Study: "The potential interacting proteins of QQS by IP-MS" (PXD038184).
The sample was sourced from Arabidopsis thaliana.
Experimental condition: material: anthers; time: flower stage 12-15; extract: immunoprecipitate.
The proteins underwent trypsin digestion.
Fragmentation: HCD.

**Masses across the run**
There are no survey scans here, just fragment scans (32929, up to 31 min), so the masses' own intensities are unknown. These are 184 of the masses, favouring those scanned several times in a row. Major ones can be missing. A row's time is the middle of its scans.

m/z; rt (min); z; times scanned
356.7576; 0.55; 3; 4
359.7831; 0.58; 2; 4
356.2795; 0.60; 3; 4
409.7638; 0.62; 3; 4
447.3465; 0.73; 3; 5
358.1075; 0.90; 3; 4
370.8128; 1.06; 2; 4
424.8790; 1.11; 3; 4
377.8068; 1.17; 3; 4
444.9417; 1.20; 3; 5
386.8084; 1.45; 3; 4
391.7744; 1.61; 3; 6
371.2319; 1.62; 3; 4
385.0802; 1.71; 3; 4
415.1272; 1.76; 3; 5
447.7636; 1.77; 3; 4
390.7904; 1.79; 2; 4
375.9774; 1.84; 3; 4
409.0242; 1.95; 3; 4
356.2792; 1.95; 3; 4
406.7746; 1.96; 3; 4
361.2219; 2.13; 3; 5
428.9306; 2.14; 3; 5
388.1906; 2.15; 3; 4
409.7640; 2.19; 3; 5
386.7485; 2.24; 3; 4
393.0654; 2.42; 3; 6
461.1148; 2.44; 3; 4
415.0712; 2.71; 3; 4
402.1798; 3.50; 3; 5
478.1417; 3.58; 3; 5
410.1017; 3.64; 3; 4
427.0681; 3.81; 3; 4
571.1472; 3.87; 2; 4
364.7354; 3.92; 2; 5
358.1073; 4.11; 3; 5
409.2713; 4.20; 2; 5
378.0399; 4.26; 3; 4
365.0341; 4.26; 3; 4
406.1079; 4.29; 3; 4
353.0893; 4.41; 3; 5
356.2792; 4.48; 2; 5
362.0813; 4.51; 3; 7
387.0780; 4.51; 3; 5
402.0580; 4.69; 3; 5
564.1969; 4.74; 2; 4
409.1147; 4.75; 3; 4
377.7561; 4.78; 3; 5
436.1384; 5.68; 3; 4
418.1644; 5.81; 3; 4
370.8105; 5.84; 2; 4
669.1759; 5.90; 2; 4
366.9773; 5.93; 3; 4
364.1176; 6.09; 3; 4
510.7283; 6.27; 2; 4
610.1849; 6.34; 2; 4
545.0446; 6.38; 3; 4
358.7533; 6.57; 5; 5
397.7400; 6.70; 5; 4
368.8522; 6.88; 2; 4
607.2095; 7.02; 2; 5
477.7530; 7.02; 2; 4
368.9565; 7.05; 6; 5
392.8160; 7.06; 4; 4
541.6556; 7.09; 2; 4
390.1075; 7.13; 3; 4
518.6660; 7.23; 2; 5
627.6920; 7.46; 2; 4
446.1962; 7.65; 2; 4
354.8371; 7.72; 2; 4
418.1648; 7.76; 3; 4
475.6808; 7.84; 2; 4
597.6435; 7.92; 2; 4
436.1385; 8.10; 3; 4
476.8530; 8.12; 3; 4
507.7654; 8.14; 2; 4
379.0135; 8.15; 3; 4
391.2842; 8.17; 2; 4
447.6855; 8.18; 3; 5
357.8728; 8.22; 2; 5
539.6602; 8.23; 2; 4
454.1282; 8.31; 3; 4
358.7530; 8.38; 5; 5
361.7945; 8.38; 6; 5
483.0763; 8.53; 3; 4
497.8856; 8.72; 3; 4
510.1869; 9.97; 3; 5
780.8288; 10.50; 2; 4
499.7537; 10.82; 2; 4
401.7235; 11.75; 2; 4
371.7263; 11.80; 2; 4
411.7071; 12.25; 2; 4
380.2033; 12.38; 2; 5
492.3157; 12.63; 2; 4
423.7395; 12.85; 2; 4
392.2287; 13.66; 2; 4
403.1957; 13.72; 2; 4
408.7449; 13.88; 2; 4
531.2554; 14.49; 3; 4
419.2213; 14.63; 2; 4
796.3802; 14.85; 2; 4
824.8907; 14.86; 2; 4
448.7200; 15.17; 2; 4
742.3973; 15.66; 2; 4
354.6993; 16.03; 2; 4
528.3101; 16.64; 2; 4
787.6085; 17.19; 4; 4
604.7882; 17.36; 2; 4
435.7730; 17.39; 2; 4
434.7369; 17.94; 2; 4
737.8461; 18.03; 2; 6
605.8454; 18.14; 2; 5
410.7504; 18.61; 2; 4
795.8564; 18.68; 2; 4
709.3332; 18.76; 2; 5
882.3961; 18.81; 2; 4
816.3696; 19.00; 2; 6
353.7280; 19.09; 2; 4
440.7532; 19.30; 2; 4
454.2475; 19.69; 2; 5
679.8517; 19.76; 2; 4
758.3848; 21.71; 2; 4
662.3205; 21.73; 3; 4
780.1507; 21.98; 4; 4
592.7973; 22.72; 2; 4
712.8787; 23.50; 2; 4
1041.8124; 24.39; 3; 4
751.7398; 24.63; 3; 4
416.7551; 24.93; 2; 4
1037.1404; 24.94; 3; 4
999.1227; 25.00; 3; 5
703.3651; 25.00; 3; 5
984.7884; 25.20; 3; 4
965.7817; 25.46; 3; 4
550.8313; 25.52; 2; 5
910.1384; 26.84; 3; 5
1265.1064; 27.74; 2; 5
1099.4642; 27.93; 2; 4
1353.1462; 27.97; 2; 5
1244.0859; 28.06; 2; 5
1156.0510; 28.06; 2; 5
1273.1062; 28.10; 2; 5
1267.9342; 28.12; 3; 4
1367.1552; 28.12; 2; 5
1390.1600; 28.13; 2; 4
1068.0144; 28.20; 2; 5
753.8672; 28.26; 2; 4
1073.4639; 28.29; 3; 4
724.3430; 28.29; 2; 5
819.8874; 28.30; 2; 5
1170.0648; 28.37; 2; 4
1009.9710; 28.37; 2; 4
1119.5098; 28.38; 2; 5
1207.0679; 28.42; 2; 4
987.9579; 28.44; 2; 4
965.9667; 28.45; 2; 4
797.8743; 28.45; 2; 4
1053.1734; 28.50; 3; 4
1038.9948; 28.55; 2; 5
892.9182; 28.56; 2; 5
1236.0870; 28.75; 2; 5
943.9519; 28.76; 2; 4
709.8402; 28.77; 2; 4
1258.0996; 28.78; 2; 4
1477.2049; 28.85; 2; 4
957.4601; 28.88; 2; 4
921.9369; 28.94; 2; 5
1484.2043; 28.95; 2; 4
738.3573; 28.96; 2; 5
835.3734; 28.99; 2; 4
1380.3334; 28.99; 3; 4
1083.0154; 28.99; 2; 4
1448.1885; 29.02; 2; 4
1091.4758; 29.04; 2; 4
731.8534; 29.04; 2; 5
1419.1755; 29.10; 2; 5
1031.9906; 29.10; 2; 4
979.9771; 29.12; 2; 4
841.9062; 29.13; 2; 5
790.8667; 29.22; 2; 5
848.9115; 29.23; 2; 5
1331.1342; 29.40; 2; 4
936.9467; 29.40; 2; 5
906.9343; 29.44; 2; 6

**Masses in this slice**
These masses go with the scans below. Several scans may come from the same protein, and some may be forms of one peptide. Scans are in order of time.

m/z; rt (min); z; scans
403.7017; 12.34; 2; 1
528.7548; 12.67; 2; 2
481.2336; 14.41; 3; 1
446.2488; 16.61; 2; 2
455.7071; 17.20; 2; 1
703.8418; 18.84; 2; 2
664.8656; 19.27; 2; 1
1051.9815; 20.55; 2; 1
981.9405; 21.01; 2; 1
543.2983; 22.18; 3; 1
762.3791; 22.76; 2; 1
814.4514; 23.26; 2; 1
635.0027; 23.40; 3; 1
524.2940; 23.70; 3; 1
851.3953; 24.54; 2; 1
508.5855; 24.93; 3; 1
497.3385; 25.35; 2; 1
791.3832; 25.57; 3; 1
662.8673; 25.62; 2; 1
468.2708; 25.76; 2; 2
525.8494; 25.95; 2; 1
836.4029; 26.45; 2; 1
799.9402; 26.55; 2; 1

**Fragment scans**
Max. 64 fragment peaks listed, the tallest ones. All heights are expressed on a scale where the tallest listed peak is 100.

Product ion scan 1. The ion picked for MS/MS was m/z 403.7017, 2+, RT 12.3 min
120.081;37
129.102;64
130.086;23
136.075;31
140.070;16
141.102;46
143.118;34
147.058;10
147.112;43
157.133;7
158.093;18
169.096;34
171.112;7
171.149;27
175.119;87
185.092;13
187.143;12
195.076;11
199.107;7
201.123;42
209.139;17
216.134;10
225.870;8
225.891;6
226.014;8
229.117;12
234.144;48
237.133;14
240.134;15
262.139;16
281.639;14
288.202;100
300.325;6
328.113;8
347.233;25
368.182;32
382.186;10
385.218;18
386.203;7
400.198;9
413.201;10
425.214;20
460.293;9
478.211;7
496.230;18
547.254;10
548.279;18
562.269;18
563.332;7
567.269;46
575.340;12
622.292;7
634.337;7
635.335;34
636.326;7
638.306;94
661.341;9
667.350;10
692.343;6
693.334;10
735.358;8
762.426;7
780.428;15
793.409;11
Match: APAAFC[Propionamide]R, probability 0.75
Assignments:
imm F 120.081
a_2 141.102
y_1-NH3 158.093
b_2 169.096
y_1 175.119
b_3 240.134
y_6²⁺ 368.182
y_3 496.230
y_4 567.269
y_5 638.306
y_6 735.358

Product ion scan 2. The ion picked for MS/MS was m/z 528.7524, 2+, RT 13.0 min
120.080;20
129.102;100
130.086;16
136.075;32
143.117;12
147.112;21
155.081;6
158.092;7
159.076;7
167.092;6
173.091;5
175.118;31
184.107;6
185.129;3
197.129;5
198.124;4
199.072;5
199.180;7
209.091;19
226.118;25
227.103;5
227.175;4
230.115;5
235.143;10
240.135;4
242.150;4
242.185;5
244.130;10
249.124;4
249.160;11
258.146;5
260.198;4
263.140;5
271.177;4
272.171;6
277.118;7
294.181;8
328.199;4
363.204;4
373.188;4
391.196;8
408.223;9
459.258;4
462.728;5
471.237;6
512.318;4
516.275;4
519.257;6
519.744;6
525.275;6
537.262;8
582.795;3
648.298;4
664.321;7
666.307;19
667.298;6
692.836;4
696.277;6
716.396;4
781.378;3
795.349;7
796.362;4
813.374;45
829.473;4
Match: DKFEENFK, probability 0.99
Assignments:
imm F 120.080
y_1-H2O 129.102
y_1-NH3 130.086
y_1 147.112
b_2-H2O 226.118
b_2-NH3 227.103
b_2 244.130
y_2 294.181
a_3 363.204
b_3-H2O 373.188
b_3 391.196
y_3 408.223
y_7-NH3²⁺ 462.728
y_7²⁺ 471.237
y_4-H2O 519.257
precursor-H2O²⁺ 519.744
y_4 537.262
y_5-H2O 648.298
y_5 666.307
y_6 813.374

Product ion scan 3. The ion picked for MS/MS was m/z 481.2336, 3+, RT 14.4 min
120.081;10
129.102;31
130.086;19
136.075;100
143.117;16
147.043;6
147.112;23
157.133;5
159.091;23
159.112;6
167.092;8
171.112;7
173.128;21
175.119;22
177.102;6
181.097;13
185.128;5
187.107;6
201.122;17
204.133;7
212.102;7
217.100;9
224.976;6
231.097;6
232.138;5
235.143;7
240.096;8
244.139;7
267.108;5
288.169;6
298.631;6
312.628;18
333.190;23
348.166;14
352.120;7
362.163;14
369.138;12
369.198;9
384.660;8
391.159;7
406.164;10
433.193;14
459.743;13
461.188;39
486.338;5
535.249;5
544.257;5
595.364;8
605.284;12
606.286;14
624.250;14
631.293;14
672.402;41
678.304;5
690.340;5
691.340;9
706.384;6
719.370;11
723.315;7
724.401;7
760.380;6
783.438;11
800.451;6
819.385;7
Match: HEGHYVIASDWK, probability 0.99
Assignments:
y_1-H2O 129.102
y_1-NH3 130.086
imm Y 136.075
y_1 147.112
imm W 159.091
b_4²⁺ 231.097
b_2 267.108
b_5²⁺ 312.628
y_2 333.190
b_6²⁺ 362.163
a_4 433.193
b_4 461.188
y_4 535.249
y_5 606.286
b_5 624.250
y_6 719.370
b_6 723.315

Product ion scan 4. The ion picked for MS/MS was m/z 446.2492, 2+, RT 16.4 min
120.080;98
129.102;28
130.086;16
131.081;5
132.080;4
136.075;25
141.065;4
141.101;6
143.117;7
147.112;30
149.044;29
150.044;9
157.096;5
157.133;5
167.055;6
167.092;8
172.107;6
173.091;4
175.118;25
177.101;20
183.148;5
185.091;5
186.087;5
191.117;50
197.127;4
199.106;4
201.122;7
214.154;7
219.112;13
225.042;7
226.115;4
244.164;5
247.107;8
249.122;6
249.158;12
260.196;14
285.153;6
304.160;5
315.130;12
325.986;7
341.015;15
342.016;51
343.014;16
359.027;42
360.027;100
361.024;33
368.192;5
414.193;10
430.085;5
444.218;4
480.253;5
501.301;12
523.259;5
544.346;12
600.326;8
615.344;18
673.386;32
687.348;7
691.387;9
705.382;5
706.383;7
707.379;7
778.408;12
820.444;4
Match: AFENAVIK, probability 0.99
Assignments:
imm F 120.080
y_1-H2O 129.102
y_1-NH3 130.086
y_1 147.112
a_2 191.117
b_2 219.112
y_2 260.196
int NAV 285.153
int ENA 315.130
int ENAV 414.193
y_5 544.346
y_6 673.386
y_7 820.444

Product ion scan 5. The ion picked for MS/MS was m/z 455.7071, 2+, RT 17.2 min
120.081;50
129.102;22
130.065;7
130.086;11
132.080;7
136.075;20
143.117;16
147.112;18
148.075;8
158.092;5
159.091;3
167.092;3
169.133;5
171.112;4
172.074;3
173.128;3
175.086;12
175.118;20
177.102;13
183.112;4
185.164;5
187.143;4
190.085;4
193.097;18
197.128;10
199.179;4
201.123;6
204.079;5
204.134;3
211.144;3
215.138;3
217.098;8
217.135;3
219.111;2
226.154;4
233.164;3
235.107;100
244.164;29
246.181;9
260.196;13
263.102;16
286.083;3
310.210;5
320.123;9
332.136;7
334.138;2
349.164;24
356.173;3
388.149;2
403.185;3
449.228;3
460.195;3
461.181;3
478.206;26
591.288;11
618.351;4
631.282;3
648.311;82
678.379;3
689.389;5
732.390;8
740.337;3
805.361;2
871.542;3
Match: DFGIEC[Propionamide]R, probability 0.90
Assignments:
imm F 120.081
int GI-CO 143.117
y_1-NH3 158.092
int GI 171.112
y_1 175.118
a_2 235.107
b_2 263.102
b_3 320.123
y_2-NH3 332.136
y_2 349.164
y_3-H2O 460.195
y_3-NH3 461.181
y_3 478.206
y_4 591.288
y_5-NH3 631.282
y_5 648.311

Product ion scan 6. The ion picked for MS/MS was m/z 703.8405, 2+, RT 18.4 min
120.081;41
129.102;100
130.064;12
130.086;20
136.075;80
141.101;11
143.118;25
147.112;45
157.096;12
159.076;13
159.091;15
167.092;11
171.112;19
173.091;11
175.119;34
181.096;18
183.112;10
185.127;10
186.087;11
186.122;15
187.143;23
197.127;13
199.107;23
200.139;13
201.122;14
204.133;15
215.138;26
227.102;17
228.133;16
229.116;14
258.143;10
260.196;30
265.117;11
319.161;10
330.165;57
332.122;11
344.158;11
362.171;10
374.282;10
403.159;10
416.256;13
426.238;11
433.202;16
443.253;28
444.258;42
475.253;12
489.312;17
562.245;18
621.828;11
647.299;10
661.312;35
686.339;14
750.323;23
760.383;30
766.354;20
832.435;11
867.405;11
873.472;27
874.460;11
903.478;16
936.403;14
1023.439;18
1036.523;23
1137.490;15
Match: GDPTYLVVEND[Carbamidomethyl]K, probability 0.75
Assignments:
y_1-H2O 129.102
y_1-NH3 130.086
imm Y 136.075
y_1 147.112
y_2 319.161
int PTY-H2O 344.158
int PTY 362.171
y_3 433.202
int PTYL 475.253
y_4 562.245
b_6 647.299
y_5 661.312
y_6 760.383
y_7 873.472
y_8 1036.523

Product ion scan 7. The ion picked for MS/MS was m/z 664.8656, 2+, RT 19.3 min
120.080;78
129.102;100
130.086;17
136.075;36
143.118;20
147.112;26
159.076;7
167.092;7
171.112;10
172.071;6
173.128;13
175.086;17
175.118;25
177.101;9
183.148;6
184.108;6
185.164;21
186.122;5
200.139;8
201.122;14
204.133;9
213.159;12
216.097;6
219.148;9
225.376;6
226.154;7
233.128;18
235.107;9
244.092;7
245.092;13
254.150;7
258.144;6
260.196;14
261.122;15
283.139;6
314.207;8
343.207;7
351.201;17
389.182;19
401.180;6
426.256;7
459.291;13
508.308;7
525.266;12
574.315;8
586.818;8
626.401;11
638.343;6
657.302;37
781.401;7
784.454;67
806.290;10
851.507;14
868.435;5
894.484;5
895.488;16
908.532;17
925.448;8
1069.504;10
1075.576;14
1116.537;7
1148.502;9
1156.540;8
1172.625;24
Match: [Carbamidomethyl]-VPYQPIDAQLK, probability 0.85
Assignments:
a_1 129.102
y_1-NH3 130.086
imm Y 136.075
y_1 147.112
a_2 226.154
b_2 254.150
y_2 260.196
int PYQ 389.182
y_4 459.291
int PIDAQ 525.266
y_5 574.315
y_10²⁺ 586.818
y_7 784.454
y_8-NH3 895.488
y_9 1075.576
y_10 1172.625

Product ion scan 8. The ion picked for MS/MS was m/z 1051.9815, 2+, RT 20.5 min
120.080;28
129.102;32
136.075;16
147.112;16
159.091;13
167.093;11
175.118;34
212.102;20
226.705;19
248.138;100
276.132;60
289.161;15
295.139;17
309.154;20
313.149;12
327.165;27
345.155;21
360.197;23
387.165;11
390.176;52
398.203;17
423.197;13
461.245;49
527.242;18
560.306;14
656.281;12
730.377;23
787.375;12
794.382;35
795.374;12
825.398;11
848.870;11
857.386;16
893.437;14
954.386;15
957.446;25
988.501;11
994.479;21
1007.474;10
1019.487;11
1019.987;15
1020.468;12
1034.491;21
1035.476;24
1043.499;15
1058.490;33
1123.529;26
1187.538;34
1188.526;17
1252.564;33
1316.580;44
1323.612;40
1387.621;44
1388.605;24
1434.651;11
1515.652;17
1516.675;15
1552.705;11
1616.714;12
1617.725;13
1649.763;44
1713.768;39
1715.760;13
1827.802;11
Match: [Carbamidomethyl]-AFNPTQAEETYSM[Oxidation]VTANR, probability 0.70
Assignments:
imm F 120.080
imm Y 136.075
y_1 175.118
int NP 212.102
a_2 248.138
b_2 276.132
y_2 289.161
int NPT-H2O 295.139
int PTQ-H2O 309.154
int NPT 313.149
int PTQ 327.165
y_3 360.197
b_3 390.176
int PTQA 398.203
y_4 461.245
int PTQAE 527.242
y_5 560.306
int PTQAEE 656.281
y_7-CH4SO 730.377
b_7 787.375
y_7 794.382
y_15-NH3²⁺ 848.870
y_15²⁺ 857.386
y_8 957.446
y_9 1058.490
y_10-CH4SO 1123.529
y_10 1187.538
y_11 1316.580
y_12-CH4SO 1323.612
y_12 1387.621
y_13 1515.652
y_14 1616.714
y_14 isotope 1617.725
y_15-CH4SO 1649.763
y_15 1713.768
y_16 1827.802

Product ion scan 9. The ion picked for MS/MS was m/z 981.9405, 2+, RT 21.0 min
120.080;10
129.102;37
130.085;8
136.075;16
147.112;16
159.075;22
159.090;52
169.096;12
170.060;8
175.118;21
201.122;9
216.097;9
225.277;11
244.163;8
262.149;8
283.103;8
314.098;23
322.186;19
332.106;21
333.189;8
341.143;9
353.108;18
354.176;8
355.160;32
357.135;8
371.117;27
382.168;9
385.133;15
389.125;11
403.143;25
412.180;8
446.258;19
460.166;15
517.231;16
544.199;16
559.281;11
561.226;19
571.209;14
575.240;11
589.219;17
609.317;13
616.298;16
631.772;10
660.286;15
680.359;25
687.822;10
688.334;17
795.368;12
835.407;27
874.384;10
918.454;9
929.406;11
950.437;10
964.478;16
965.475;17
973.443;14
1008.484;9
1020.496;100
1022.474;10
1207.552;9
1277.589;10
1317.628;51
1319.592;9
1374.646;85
Match: ESDAWPAE[Carbamidomethyl]PQDAYGLEK, probability 0.75
Assignments:
y_1-H2O 129.102
y_1-NH3 130.085
imm Y 136.075
y_1 147.112
imm W 159.090
int PA 169.096
b_3-H2O 314.098
b_3 332.106
int PQD 341.143
int PAE[Carbamidomethyl] 355.160
b_4-H2O 385.133
b_4 403.143
int E[Carbamidomethyl]PQ 412.180
y_4 446.258
a_5 561.226
b_5-H2O 571.209
int PQDAY 575.240
b_5 589.219
y_5 609.317
y_6 680.359
y_12²⁺ 687.822
y_9 1020.496
y_11 1277.589
y_12 1374.646

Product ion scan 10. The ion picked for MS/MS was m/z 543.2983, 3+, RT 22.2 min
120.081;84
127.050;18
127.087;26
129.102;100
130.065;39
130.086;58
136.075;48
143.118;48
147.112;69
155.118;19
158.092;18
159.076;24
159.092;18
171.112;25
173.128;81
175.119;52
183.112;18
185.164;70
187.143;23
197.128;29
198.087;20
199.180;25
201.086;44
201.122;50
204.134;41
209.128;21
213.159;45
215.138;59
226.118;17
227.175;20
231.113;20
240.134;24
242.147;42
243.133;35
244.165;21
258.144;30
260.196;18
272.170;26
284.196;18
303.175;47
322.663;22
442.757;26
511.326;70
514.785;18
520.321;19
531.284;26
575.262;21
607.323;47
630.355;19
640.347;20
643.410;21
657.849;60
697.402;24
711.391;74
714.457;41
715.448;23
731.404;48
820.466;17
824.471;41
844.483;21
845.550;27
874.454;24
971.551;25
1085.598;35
Match: ISITGAGGFIASH[Carbamidomethyl]IAR, probability 0.30
Assignments:
imm F 120.081
y_1-NH3 158.092
a_2 173.128
y_1 175.119
b_2-H2O 183.112
b_2 201.122
y_9²⁺ 514.785
y_12²⁺ 607.323
y_5 640.347
y_13²⁺ 657.849
y_6 711.391
y_7 824.471
y_8 971.551
y_10 1085.598

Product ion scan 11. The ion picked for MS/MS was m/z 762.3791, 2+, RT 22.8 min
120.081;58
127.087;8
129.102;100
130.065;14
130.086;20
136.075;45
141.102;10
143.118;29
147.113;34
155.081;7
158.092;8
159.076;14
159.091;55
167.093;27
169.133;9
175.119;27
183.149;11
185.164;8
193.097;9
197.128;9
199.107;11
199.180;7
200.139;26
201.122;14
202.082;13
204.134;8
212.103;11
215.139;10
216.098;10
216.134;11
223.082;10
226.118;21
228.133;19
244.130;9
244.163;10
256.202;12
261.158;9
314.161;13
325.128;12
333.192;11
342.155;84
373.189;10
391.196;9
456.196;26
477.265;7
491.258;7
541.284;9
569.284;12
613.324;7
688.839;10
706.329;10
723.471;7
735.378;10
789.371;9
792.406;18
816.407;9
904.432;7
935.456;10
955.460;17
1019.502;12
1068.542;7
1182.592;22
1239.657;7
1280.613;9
Match: FH[Carbamidomethyl]NIYGPFGTWK, probability 0.70
Assignments:
imm F 120.081
int GP-CO 127.087
y_1-H2O 129.102
y_1-NH3 130.086
imm Y 136.075
y_1 147.113
int GP 155.081
int GT 159.076
imm W 159.091
int NI-CO 200.139
int NI 228.133
a_2 314.161
y_2 333.192
b_2 342.155
int NIY 391.196
b_3 456.196
y_4 491.258
a_4 541.284
b_4 569.284
y_11²⁺ 688.839
y_6 735.378
b_6 789.371
y_7 792.406
y_8 955.460
y_9 1068.542
y_10 1182.592

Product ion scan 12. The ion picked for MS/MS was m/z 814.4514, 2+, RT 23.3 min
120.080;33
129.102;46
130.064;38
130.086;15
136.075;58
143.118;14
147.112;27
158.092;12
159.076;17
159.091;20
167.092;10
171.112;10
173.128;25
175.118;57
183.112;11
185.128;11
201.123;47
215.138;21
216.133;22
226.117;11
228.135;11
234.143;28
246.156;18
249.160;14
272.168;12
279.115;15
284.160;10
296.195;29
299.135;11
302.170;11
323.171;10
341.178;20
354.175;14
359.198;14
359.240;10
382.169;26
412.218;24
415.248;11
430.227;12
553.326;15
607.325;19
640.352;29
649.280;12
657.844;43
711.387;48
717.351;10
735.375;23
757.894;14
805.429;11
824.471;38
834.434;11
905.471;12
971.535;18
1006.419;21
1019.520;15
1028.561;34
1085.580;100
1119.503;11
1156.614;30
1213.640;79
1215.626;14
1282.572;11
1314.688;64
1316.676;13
Match: ISITGAGGFIASH[Carbamidomethyl]IAR, probability 0.90
Assignments:
imm F 120.080
y_1-NH3 158.092
int TG 159.076
a_2 173.128
y_1 175.118
b_2-H2O 183.112
int IA 185.128
b_2 201.123
int IT 215.138
y_2 246.156
int SIT-H2O 284.160
b_3-H2O 296.195
int SIT 302.170
y_3 359.240
b_4 415.248
y_4 553.326
y_12²⁺ 607.325
y_5 640.352
y_13²⁺ 657.844
y_6 711.387
y_15²⁺ 757.894
precursor-H2O²⁺ 805.429
y_7 824.471
y_8 971.535
y_9 1028.561
y_10 1085.580
y_11 1156.614
y_12 1213.640
y_13 1314.688

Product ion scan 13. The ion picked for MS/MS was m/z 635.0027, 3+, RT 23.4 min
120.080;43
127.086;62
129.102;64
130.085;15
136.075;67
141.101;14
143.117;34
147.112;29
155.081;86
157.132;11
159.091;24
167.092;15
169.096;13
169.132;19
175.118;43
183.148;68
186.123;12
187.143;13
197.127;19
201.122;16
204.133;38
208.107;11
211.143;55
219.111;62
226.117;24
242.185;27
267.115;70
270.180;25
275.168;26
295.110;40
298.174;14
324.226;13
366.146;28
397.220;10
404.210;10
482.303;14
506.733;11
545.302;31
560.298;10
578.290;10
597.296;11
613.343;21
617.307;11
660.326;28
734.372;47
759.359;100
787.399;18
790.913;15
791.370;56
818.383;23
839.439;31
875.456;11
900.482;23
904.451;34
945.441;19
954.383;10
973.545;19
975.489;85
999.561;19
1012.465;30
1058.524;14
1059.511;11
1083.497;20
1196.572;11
Match: GPAPLSLALAH[Carbamidomethyl]ADIDEAGK, probability 0.85
Assignments:
a_2 127.086
y_1-H2O 129.102
y_1-NH3 130.085
y_1 147.112
b_2 155.081
y_2-H2O 186.123
y_2 204.133
b_3-H2O 208.107
b_3 226.117
y_3 275.168
int PLS 298.174
y_4 404.210
y_9²⁺ 506.733
y_14²⁺ 734.372
y_15²⁺ 790.913
y_8 818.383
y_16²⁺ 839.439
y_9 1012.465
y_10 1083.497

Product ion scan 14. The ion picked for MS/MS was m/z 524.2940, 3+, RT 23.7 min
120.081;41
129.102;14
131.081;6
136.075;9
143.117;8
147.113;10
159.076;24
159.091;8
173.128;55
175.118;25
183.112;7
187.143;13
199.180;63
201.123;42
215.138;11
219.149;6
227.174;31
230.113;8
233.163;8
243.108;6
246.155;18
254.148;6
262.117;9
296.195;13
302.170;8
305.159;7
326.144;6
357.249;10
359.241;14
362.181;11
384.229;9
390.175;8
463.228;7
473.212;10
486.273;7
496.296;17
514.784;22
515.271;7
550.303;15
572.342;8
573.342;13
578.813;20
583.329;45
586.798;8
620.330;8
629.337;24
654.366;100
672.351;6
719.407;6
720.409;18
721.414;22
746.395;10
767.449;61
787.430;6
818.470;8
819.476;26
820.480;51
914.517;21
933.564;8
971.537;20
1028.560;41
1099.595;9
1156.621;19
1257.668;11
Relative to scan 12, the neutral mass is about 57.03 Da lighter. The peaks in common include that scan's b_2, y_1, y_2 and y_3. Moved by the same mass: scan 12's y_4 to 496.296, y_5 to 583.329, y_6 to 654.366, y_7 to 767.449, y_8 to 914.517.
Match: ISITGAGGFIASHIAR, probability 0.99
Assignments:
imm F 120.081
int TG-CO 131.081
int TG 159.076
a_2 173.128
y_1 175.118
b_2-H2O 183.112
int IT-CO 187.143
b_2 201.123
int IT 215.138
int TGA 230.113
int GAGG 243.108
y_2 246.155
int GGF 262.117
b_3-H2O 296.195
int SIT 302.170
y_3 359.241
y_7²⁺ 384.229
y_9²⁺ 486.273
y_4 496.296
y_10²⁺ 514.784
y_11²⁺ 550.303
y_12²⁺ 578.813
y_5 583.329
y_13-H2O²⁺ 620.330
y_13²⁺ 629.337
y_6 654.366
y_7 767.449
y_8 914.517
y_9 971.537
y_10 1028.560
y_11 1099.595
y_12 1156.621
y_13 1257.668

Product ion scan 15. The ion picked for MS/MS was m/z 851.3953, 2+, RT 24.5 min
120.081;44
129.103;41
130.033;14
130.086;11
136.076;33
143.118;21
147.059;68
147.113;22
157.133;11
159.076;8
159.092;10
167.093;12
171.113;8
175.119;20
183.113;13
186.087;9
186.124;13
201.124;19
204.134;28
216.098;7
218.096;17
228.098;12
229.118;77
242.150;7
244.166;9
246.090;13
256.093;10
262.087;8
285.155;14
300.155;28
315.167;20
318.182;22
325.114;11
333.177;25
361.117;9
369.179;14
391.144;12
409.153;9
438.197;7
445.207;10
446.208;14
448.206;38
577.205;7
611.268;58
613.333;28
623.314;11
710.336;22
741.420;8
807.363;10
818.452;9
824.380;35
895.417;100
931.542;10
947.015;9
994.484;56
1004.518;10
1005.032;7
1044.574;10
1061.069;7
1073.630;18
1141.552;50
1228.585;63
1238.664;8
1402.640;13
Match: LDAC[Propionamide]SFVANVYDEGK, probability 0.90
Assignments:
imm F 120.081
y_1-H2O 129.103
y_1-NH3 130.086
imm Y 136.076
int VA-CO 143.118
y_1 147.113
int VA 171.113
int AN 186.087
y_2-H2O 186.124
a_2 201.124
y_2 204.134
int AC[Propionamide]-CO 218.096
b_2 229.118
int AC[Propionamide] 246.090
int C[Propionamide]S 262.087
int VAN 285.155
b_3 300.155
y_3-H2O 315.167
int FVA 318.182
y_3 333.177
int DAC[Propionamide] 361.117
int C[Propionamide]SF-H2O 391.144
int C[Propionamide]SF 409.153
y_4 448.206
y_5 611.268
y_6 710.336
y_7 824.380
y_8 895.417
y_9 994.484
y_10 1141.552
y_11 1228.585
y_12 1402.640

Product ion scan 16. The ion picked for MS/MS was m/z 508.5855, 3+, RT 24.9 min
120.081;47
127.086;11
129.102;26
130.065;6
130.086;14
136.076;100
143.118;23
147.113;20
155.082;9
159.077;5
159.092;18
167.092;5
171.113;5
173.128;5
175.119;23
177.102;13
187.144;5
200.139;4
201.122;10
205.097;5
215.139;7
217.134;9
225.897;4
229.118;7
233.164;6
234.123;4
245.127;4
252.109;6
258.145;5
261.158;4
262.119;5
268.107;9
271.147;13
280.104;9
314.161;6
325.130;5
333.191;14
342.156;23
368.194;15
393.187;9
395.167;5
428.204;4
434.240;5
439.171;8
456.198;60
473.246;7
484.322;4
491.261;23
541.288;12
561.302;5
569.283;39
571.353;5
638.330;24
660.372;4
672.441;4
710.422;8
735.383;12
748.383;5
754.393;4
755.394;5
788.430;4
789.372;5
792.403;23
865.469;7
Match: [Carbamidomethyl]-FHNIYGPFGTWK, probability 0.75 / FH[Carbamidomethyl]NIYGPFGTWK, probability 0.15
Assignments (best match):
imm F 120.081
int GP-CO 127.086
y_1-H2O 129.102
y_1-NH3 130.086
imm Y 136.076
y_1 147.113
int GP 155.082
int GT 159.077
imm W 159.092
a_1 177.102
b_1 205.097
int PF-CO 217.134
int PF 245.127
int HN 252.109
a_2 314.161
y_2 333.191
b_2 342.156
y_6²⁺ 368.194
a_3 428.204
y_3 434.240
b_3-NH3 439.171
b_3 456.198
y_4-H2O 473.246
y_4 491.261
a_4 541.288
b_4 569.283
y_5 638.330
y_6 735.383
b_6 789.372
y_7 792.403

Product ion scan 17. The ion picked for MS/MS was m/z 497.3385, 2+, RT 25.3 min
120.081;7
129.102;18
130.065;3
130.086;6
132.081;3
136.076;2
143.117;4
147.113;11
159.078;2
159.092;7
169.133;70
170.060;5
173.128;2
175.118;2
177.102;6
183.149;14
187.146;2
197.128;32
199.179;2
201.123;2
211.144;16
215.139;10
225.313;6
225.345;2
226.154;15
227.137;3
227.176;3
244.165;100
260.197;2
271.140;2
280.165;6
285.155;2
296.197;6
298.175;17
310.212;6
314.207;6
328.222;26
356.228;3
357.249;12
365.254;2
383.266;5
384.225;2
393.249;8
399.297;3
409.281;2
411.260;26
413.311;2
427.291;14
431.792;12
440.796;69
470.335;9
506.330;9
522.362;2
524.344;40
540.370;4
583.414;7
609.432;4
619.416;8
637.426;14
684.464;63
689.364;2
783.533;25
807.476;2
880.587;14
Match: IPVTIIIPK, probability 0.99
Assignments:
y_1-H2O 129.102
y_1-NH3 130.086
y_1 147.113
int PV-CO 169.133
int VT-CO 173.128
a_2 183.149
int TI-CO 187.146
int PV 197.128
int II-CO 199.179
int VT 201.123
b_2 211.144
int TI 215.139
y_2-H2O 226.154
y_2-NH3 227.137
int II 227.176
y_2 244.165
int PVT-H2O 280.165
int VTI-H2O 296.197
int PVT 298.175
b_3 310.212
int VTI 314.207
int TII 328.222
y_3 357.249
y_7-H2O²⁺ 383.266
b_4-H2O 393.249
b_4 411.260
int VTII 427.291
y_8-H2O²⁺ 431.792
y_8²⁺ 440.796
y_4 470.335
b_5-H2O 506.330
b_5 524.344
y_5 583.414
a_6 609.432
b_6-H2O 619.416
b_6 637.426
y_6 684.464
y_7 783.533
y_8 880.587

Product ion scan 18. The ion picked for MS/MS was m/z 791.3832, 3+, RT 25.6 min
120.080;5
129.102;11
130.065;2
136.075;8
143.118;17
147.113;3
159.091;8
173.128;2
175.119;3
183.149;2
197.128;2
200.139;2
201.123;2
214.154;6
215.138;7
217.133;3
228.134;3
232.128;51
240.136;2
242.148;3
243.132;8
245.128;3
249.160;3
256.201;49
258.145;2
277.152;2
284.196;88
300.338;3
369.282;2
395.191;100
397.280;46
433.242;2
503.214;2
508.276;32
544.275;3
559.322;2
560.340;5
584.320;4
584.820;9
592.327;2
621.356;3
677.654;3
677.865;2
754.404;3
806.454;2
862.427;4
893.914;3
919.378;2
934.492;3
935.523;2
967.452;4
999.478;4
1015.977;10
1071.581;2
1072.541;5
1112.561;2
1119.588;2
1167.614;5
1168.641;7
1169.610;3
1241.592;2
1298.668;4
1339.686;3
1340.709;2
Match: ELVPFEEC[Propionamide]LELHSTDEGVVR, probability 0.35
Assignments:
imm F 120.080
y_1 175.119
a_2 215.138
b_2 243.132
y_5 559.322
y_17³⁺ 677.654
y_8 862.427
y_15²⁺ 893.914
y_16²⁺ 967.452
y_9 999.478
y_17²⁺ 1015.977
y_10 1112.561
y_11 1241.592

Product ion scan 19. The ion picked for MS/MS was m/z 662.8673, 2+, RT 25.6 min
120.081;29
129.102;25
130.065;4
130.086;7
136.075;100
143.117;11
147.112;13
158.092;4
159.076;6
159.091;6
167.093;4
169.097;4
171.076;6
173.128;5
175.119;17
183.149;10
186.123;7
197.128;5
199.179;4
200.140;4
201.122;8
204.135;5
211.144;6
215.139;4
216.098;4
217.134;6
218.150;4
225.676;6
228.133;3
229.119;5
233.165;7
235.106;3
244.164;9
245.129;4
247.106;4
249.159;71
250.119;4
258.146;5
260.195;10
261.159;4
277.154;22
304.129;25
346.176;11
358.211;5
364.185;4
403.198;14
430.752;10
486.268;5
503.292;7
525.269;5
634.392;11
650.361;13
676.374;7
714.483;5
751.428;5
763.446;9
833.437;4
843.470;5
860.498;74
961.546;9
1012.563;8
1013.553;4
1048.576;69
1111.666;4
Match: YLSTPLFQSIR, probability 0.99
Assignments:
imm F 120.081
imm Y 136.075
y_1-NH3 158.092
int LS-CO 173.128
y_1 175.119
int PL-CO 183.149
int LS 201.122
int PL 211.144
int QS 216.098
int LF-CO 233.165
a_2 249.159
int LF 261.159
b_2 277.154
b_3-H2O 346.176
y_3-NH3 358.211
b_3 364.185
y_7²⁺ 430.752
y_4-NH3 486.268
y_4 503.292
y_5 650.361
y_6 763.446
y_7-NH3 843.470
y_7 860.498
y_8 961.546
y_9 1048.576

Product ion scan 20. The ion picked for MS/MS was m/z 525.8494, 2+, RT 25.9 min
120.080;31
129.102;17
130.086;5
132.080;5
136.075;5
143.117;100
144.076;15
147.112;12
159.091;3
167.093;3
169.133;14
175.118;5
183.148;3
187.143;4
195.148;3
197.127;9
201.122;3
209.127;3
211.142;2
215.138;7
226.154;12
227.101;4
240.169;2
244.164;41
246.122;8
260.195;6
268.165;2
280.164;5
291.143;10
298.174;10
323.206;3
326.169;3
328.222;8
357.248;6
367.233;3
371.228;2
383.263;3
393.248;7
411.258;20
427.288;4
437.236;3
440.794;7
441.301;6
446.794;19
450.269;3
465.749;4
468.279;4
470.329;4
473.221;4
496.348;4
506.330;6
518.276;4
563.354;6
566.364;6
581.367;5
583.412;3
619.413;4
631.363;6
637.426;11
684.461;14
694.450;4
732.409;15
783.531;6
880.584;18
Against scan 17, this peptide measures about 57.02 Da heavier. Shared peaks include scan 17's y_2, y_3, y_4, y_5, y_6, y_7, y_8 and y_8²⁺. Shifted by that mass: that scan's b_2 to 268.165, b_3 to 367.233, b_4 to 468.279, b_5 to 581.367, b_6 to 694.450.
Match: [Carbamidomethyl]-IPVTIIIPK, probability 0.90
Assignments:
y_1-H2O 129.102
y_1-NH3 130.086
a_1 143.117
y_1 147.112
int PV-CO 169.133
int IP-CO 183.148
int TI-CO 187.143
int PV 197.127
int VT 201.122
int IP 211.142
int TI 215.138
y_2-H2O 226.154
a_2 240.169
y_2 244.164
b_2 268.165
int PVT-H2O 280.164
int PVT 298.174
int TII 328.222
y_3 357.248
b_3 367.233
y_7-H2O²⁺ 383.263
int PVTI 411.258
int VTII 427.288
y_8²⁺ 440.794
int TIII 441.301
b_4-H2O 450.269
b_4 468.279
y_4 470.329
b_5-H2O 563.354
b_5 581.367
y_5 583.412
int PVTIII 637.426
y_6 684.461
b_6 694.450
y_7 783.531
y_8 880.584

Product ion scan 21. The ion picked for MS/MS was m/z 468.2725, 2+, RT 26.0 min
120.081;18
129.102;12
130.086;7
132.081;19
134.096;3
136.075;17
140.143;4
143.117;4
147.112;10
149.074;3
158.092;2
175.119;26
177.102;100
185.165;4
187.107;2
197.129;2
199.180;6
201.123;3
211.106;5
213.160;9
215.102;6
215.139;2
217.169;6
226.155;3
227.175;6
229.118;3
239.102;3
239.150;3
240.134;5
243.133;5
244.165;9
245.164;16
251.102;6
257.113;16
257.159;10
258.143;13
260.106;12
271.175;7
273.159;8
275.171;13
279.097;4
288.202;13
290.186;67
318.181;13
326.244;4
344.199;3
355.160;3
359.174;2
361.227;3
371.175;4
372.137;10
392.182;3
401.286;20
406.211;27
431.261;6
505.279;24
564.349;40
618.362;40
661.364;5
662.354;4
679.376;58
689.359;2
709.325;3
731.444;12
Match: [Carbamidomethyl]-FLIVMQK, probability 0.85
Assignments:
imm F 120.081
y_1-H2O 129.102
y_1-NH3 130.086
y_1 147.112
a_1 177.102
int IV-CO 185.165
int LI-CO 199.180
int IV 213.160
int LI 227.175
y_2-H2O 257.159
y_2-NH3 258.143
int MQ 260.106
y_2 275.171
a_2 290.186
b_2 318.181
int LIV 326.244
int IVM 344.199
int VMQ 359.174
y_3 406.211
b_3 431.261
y_4 505.279
y_5 618.362
y_6 731.444

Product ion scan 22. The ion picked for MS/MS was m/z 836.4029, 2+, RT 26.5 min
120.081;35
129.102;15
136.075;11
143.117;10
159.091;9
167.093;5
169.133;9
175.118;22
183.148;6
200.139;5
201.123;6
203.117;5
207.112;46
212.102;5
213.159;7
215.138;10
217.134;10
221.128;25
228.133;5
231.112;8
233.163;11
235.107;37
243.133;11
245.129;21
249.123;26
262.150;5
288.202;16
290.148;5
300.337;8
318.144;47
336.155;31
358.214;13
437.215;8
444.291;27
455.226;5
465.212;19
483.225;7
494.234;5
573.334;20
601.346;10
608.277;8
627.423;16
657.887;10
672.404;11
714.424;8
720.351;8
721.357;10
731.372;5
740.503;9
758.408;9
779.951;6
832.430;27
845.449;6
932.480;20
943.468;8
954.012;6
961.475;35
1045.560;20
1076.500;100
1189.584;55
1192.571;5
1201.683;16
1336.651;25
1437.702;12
Match: SFTFIDEC[Carbamidomethyl]VEGVLR, probability 0.99
Assignments:
imm F 120.081
y_1 175.118
a_2 207.112
int VL 213.159
int FT-CO 221.128
int FT-H2O 231.112
b_2 235.107
int FT 249.123
y_2 288.202
b_3-H2O 318.144
b_3 336.155
y_4 444.291
a_4 455.226
b_4-H2O 465.212
b_4 483.225
y_5 573.334
y_6 672.404
y_7 832.430
y_8-H2O 943.468
y_8 961.475
y_9 1076.500
y_10 1189.584
y_11 1336.651
y_12 1437.702

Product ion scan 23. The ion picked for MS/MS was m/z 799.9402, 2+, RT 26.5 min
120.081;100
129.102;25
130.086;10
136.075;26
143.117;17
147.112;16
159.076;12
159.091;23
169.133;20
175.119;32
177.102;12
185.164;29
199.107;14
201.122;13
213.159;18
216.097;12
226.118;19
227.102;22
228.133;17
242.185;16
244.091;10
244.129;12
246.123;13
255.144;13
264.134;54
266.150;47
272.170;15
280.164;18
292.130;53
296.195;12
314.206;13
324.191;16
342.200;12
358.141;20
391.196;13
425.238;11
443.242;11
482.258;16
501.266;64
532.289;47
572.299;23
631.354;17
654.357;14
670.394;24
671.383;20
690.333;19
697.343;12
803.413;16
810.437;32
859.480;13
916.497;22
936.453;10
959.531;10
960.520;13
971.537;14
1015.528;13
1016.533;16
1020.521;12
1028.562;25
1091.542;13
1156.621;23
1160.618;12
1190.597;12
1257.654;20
Match: [Formyl]-ISITGAGGFIASHIAR, probability 0.25
Assignments:
imm F 120.081
y_1 175.119
a_2 201.122
a_3 314.206
b_3-H2O 324.191
b_3 342.200
b_4-H2O 425.238
b_4 443.242
b_5-H2O 482.258
y_6 654.357
y_9 971.537
b_11 1016.533
y_10 1028.562
y_12 1156.621
y_13 1257.654

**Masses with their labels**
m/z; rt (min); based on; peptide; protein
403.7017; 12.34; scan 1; APAAFC[Propionamide]R (uncertain); At5g28840, if the peptide is right
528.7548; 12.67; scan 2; DKFEENFK; TPP2
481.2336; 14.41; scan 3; HEGHYVIASDWK; At5g28840
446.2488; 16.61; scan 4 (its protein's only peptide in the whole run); AFENAVIK; ASN1 (rests on one peptide)
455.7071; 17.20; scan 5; DFGIEC[Propionamide]R; At5g28840
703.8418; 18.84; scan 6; GDPTYLVVEND[Carbamidomethyl]K (uncertain); petC, if the peptide is right
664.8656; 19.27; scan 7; [Carbamidomethyl]-VPYQPIDAQLK; TPP2
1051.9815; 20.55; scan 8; [Carbamidomethyl]-AFNPTQAEETYSM[Oxidation]VTANR (uncertain); psbD, if the peptide is right
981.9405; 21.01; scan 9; ESDAWPAE[Carbamidomethyl]PQDAYGLEK (uncertain); At5g28840, if the peptide is right
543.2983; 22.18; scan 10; ISITGAGGFIASH[Carbamidomethyl]IAR (only a guess); At5g28840, if the peptide is right
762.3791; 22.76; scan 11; FH[Carbamidomethyl]NIYGPFGTWK (uncertain); At5g28840, if the peptide is right
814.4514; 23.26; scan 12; ISITGAGGFIASH[Carbamidomethyl]IAR; At5g28840
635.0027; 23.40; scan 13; GPAPLSLALAH[Carbamidomethyl]ADIDEAGK; petC
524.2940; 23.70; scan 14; ISITGAGGFIASHIAR; At5g28840
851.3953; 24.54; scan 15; LDAC[Propionamide]SFVANVYDEGK; TPP2
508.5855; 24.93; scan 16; [Carbamidomethyl]-FHNIYGPFGTWK (site uncertain); At5g28840
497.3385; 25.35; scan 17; IPVTIIIPK; TPP2
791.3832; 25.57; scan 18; ELVPFEEC[Propionamide]LELHSTDEGVVR (only a guess); TPP2, if the peptide is right
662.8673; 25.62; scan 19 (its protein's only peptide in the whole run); YLSTPLFQSIR; OASC (rests on one peptide)
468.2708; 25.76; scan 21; [Carbamidomethyl]-FLIVMQK; RPS15AA (or a close relative)
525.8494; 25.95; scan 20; [Carbamidomethyl]-IPVTIIIPK; TPP2
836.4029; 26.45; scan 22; SFTFIDEC[Carbamidomethyl]VEGVLR; At5g28840
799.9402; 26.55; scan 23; [Formyl]-ISITGAGGFIASHIAR (only a guess); At5g28840, if the peptide is right

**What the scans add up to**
- Scans 2, 7, 15, 17 and 20: 4 peptides of Tripeptidyl-peptidase 2 (TPP2, F4JVN6). These scans cover residues 347-361, 748-756, 915-925 and 1289-1296 of its 1380 residues. Scan 18 may belong here too.
- Scans 3, 5, 12, 14, 16 and 22: 5 peptides of GDP-mannose 3,5-epimerase (At5g28840, Q93VR3). These scans cover residues 30-45, 49-60, 191-197, 201-212 and 244-257 of its 377 residues. Scans 1, 9, 10, 11 and 23 may belong here too.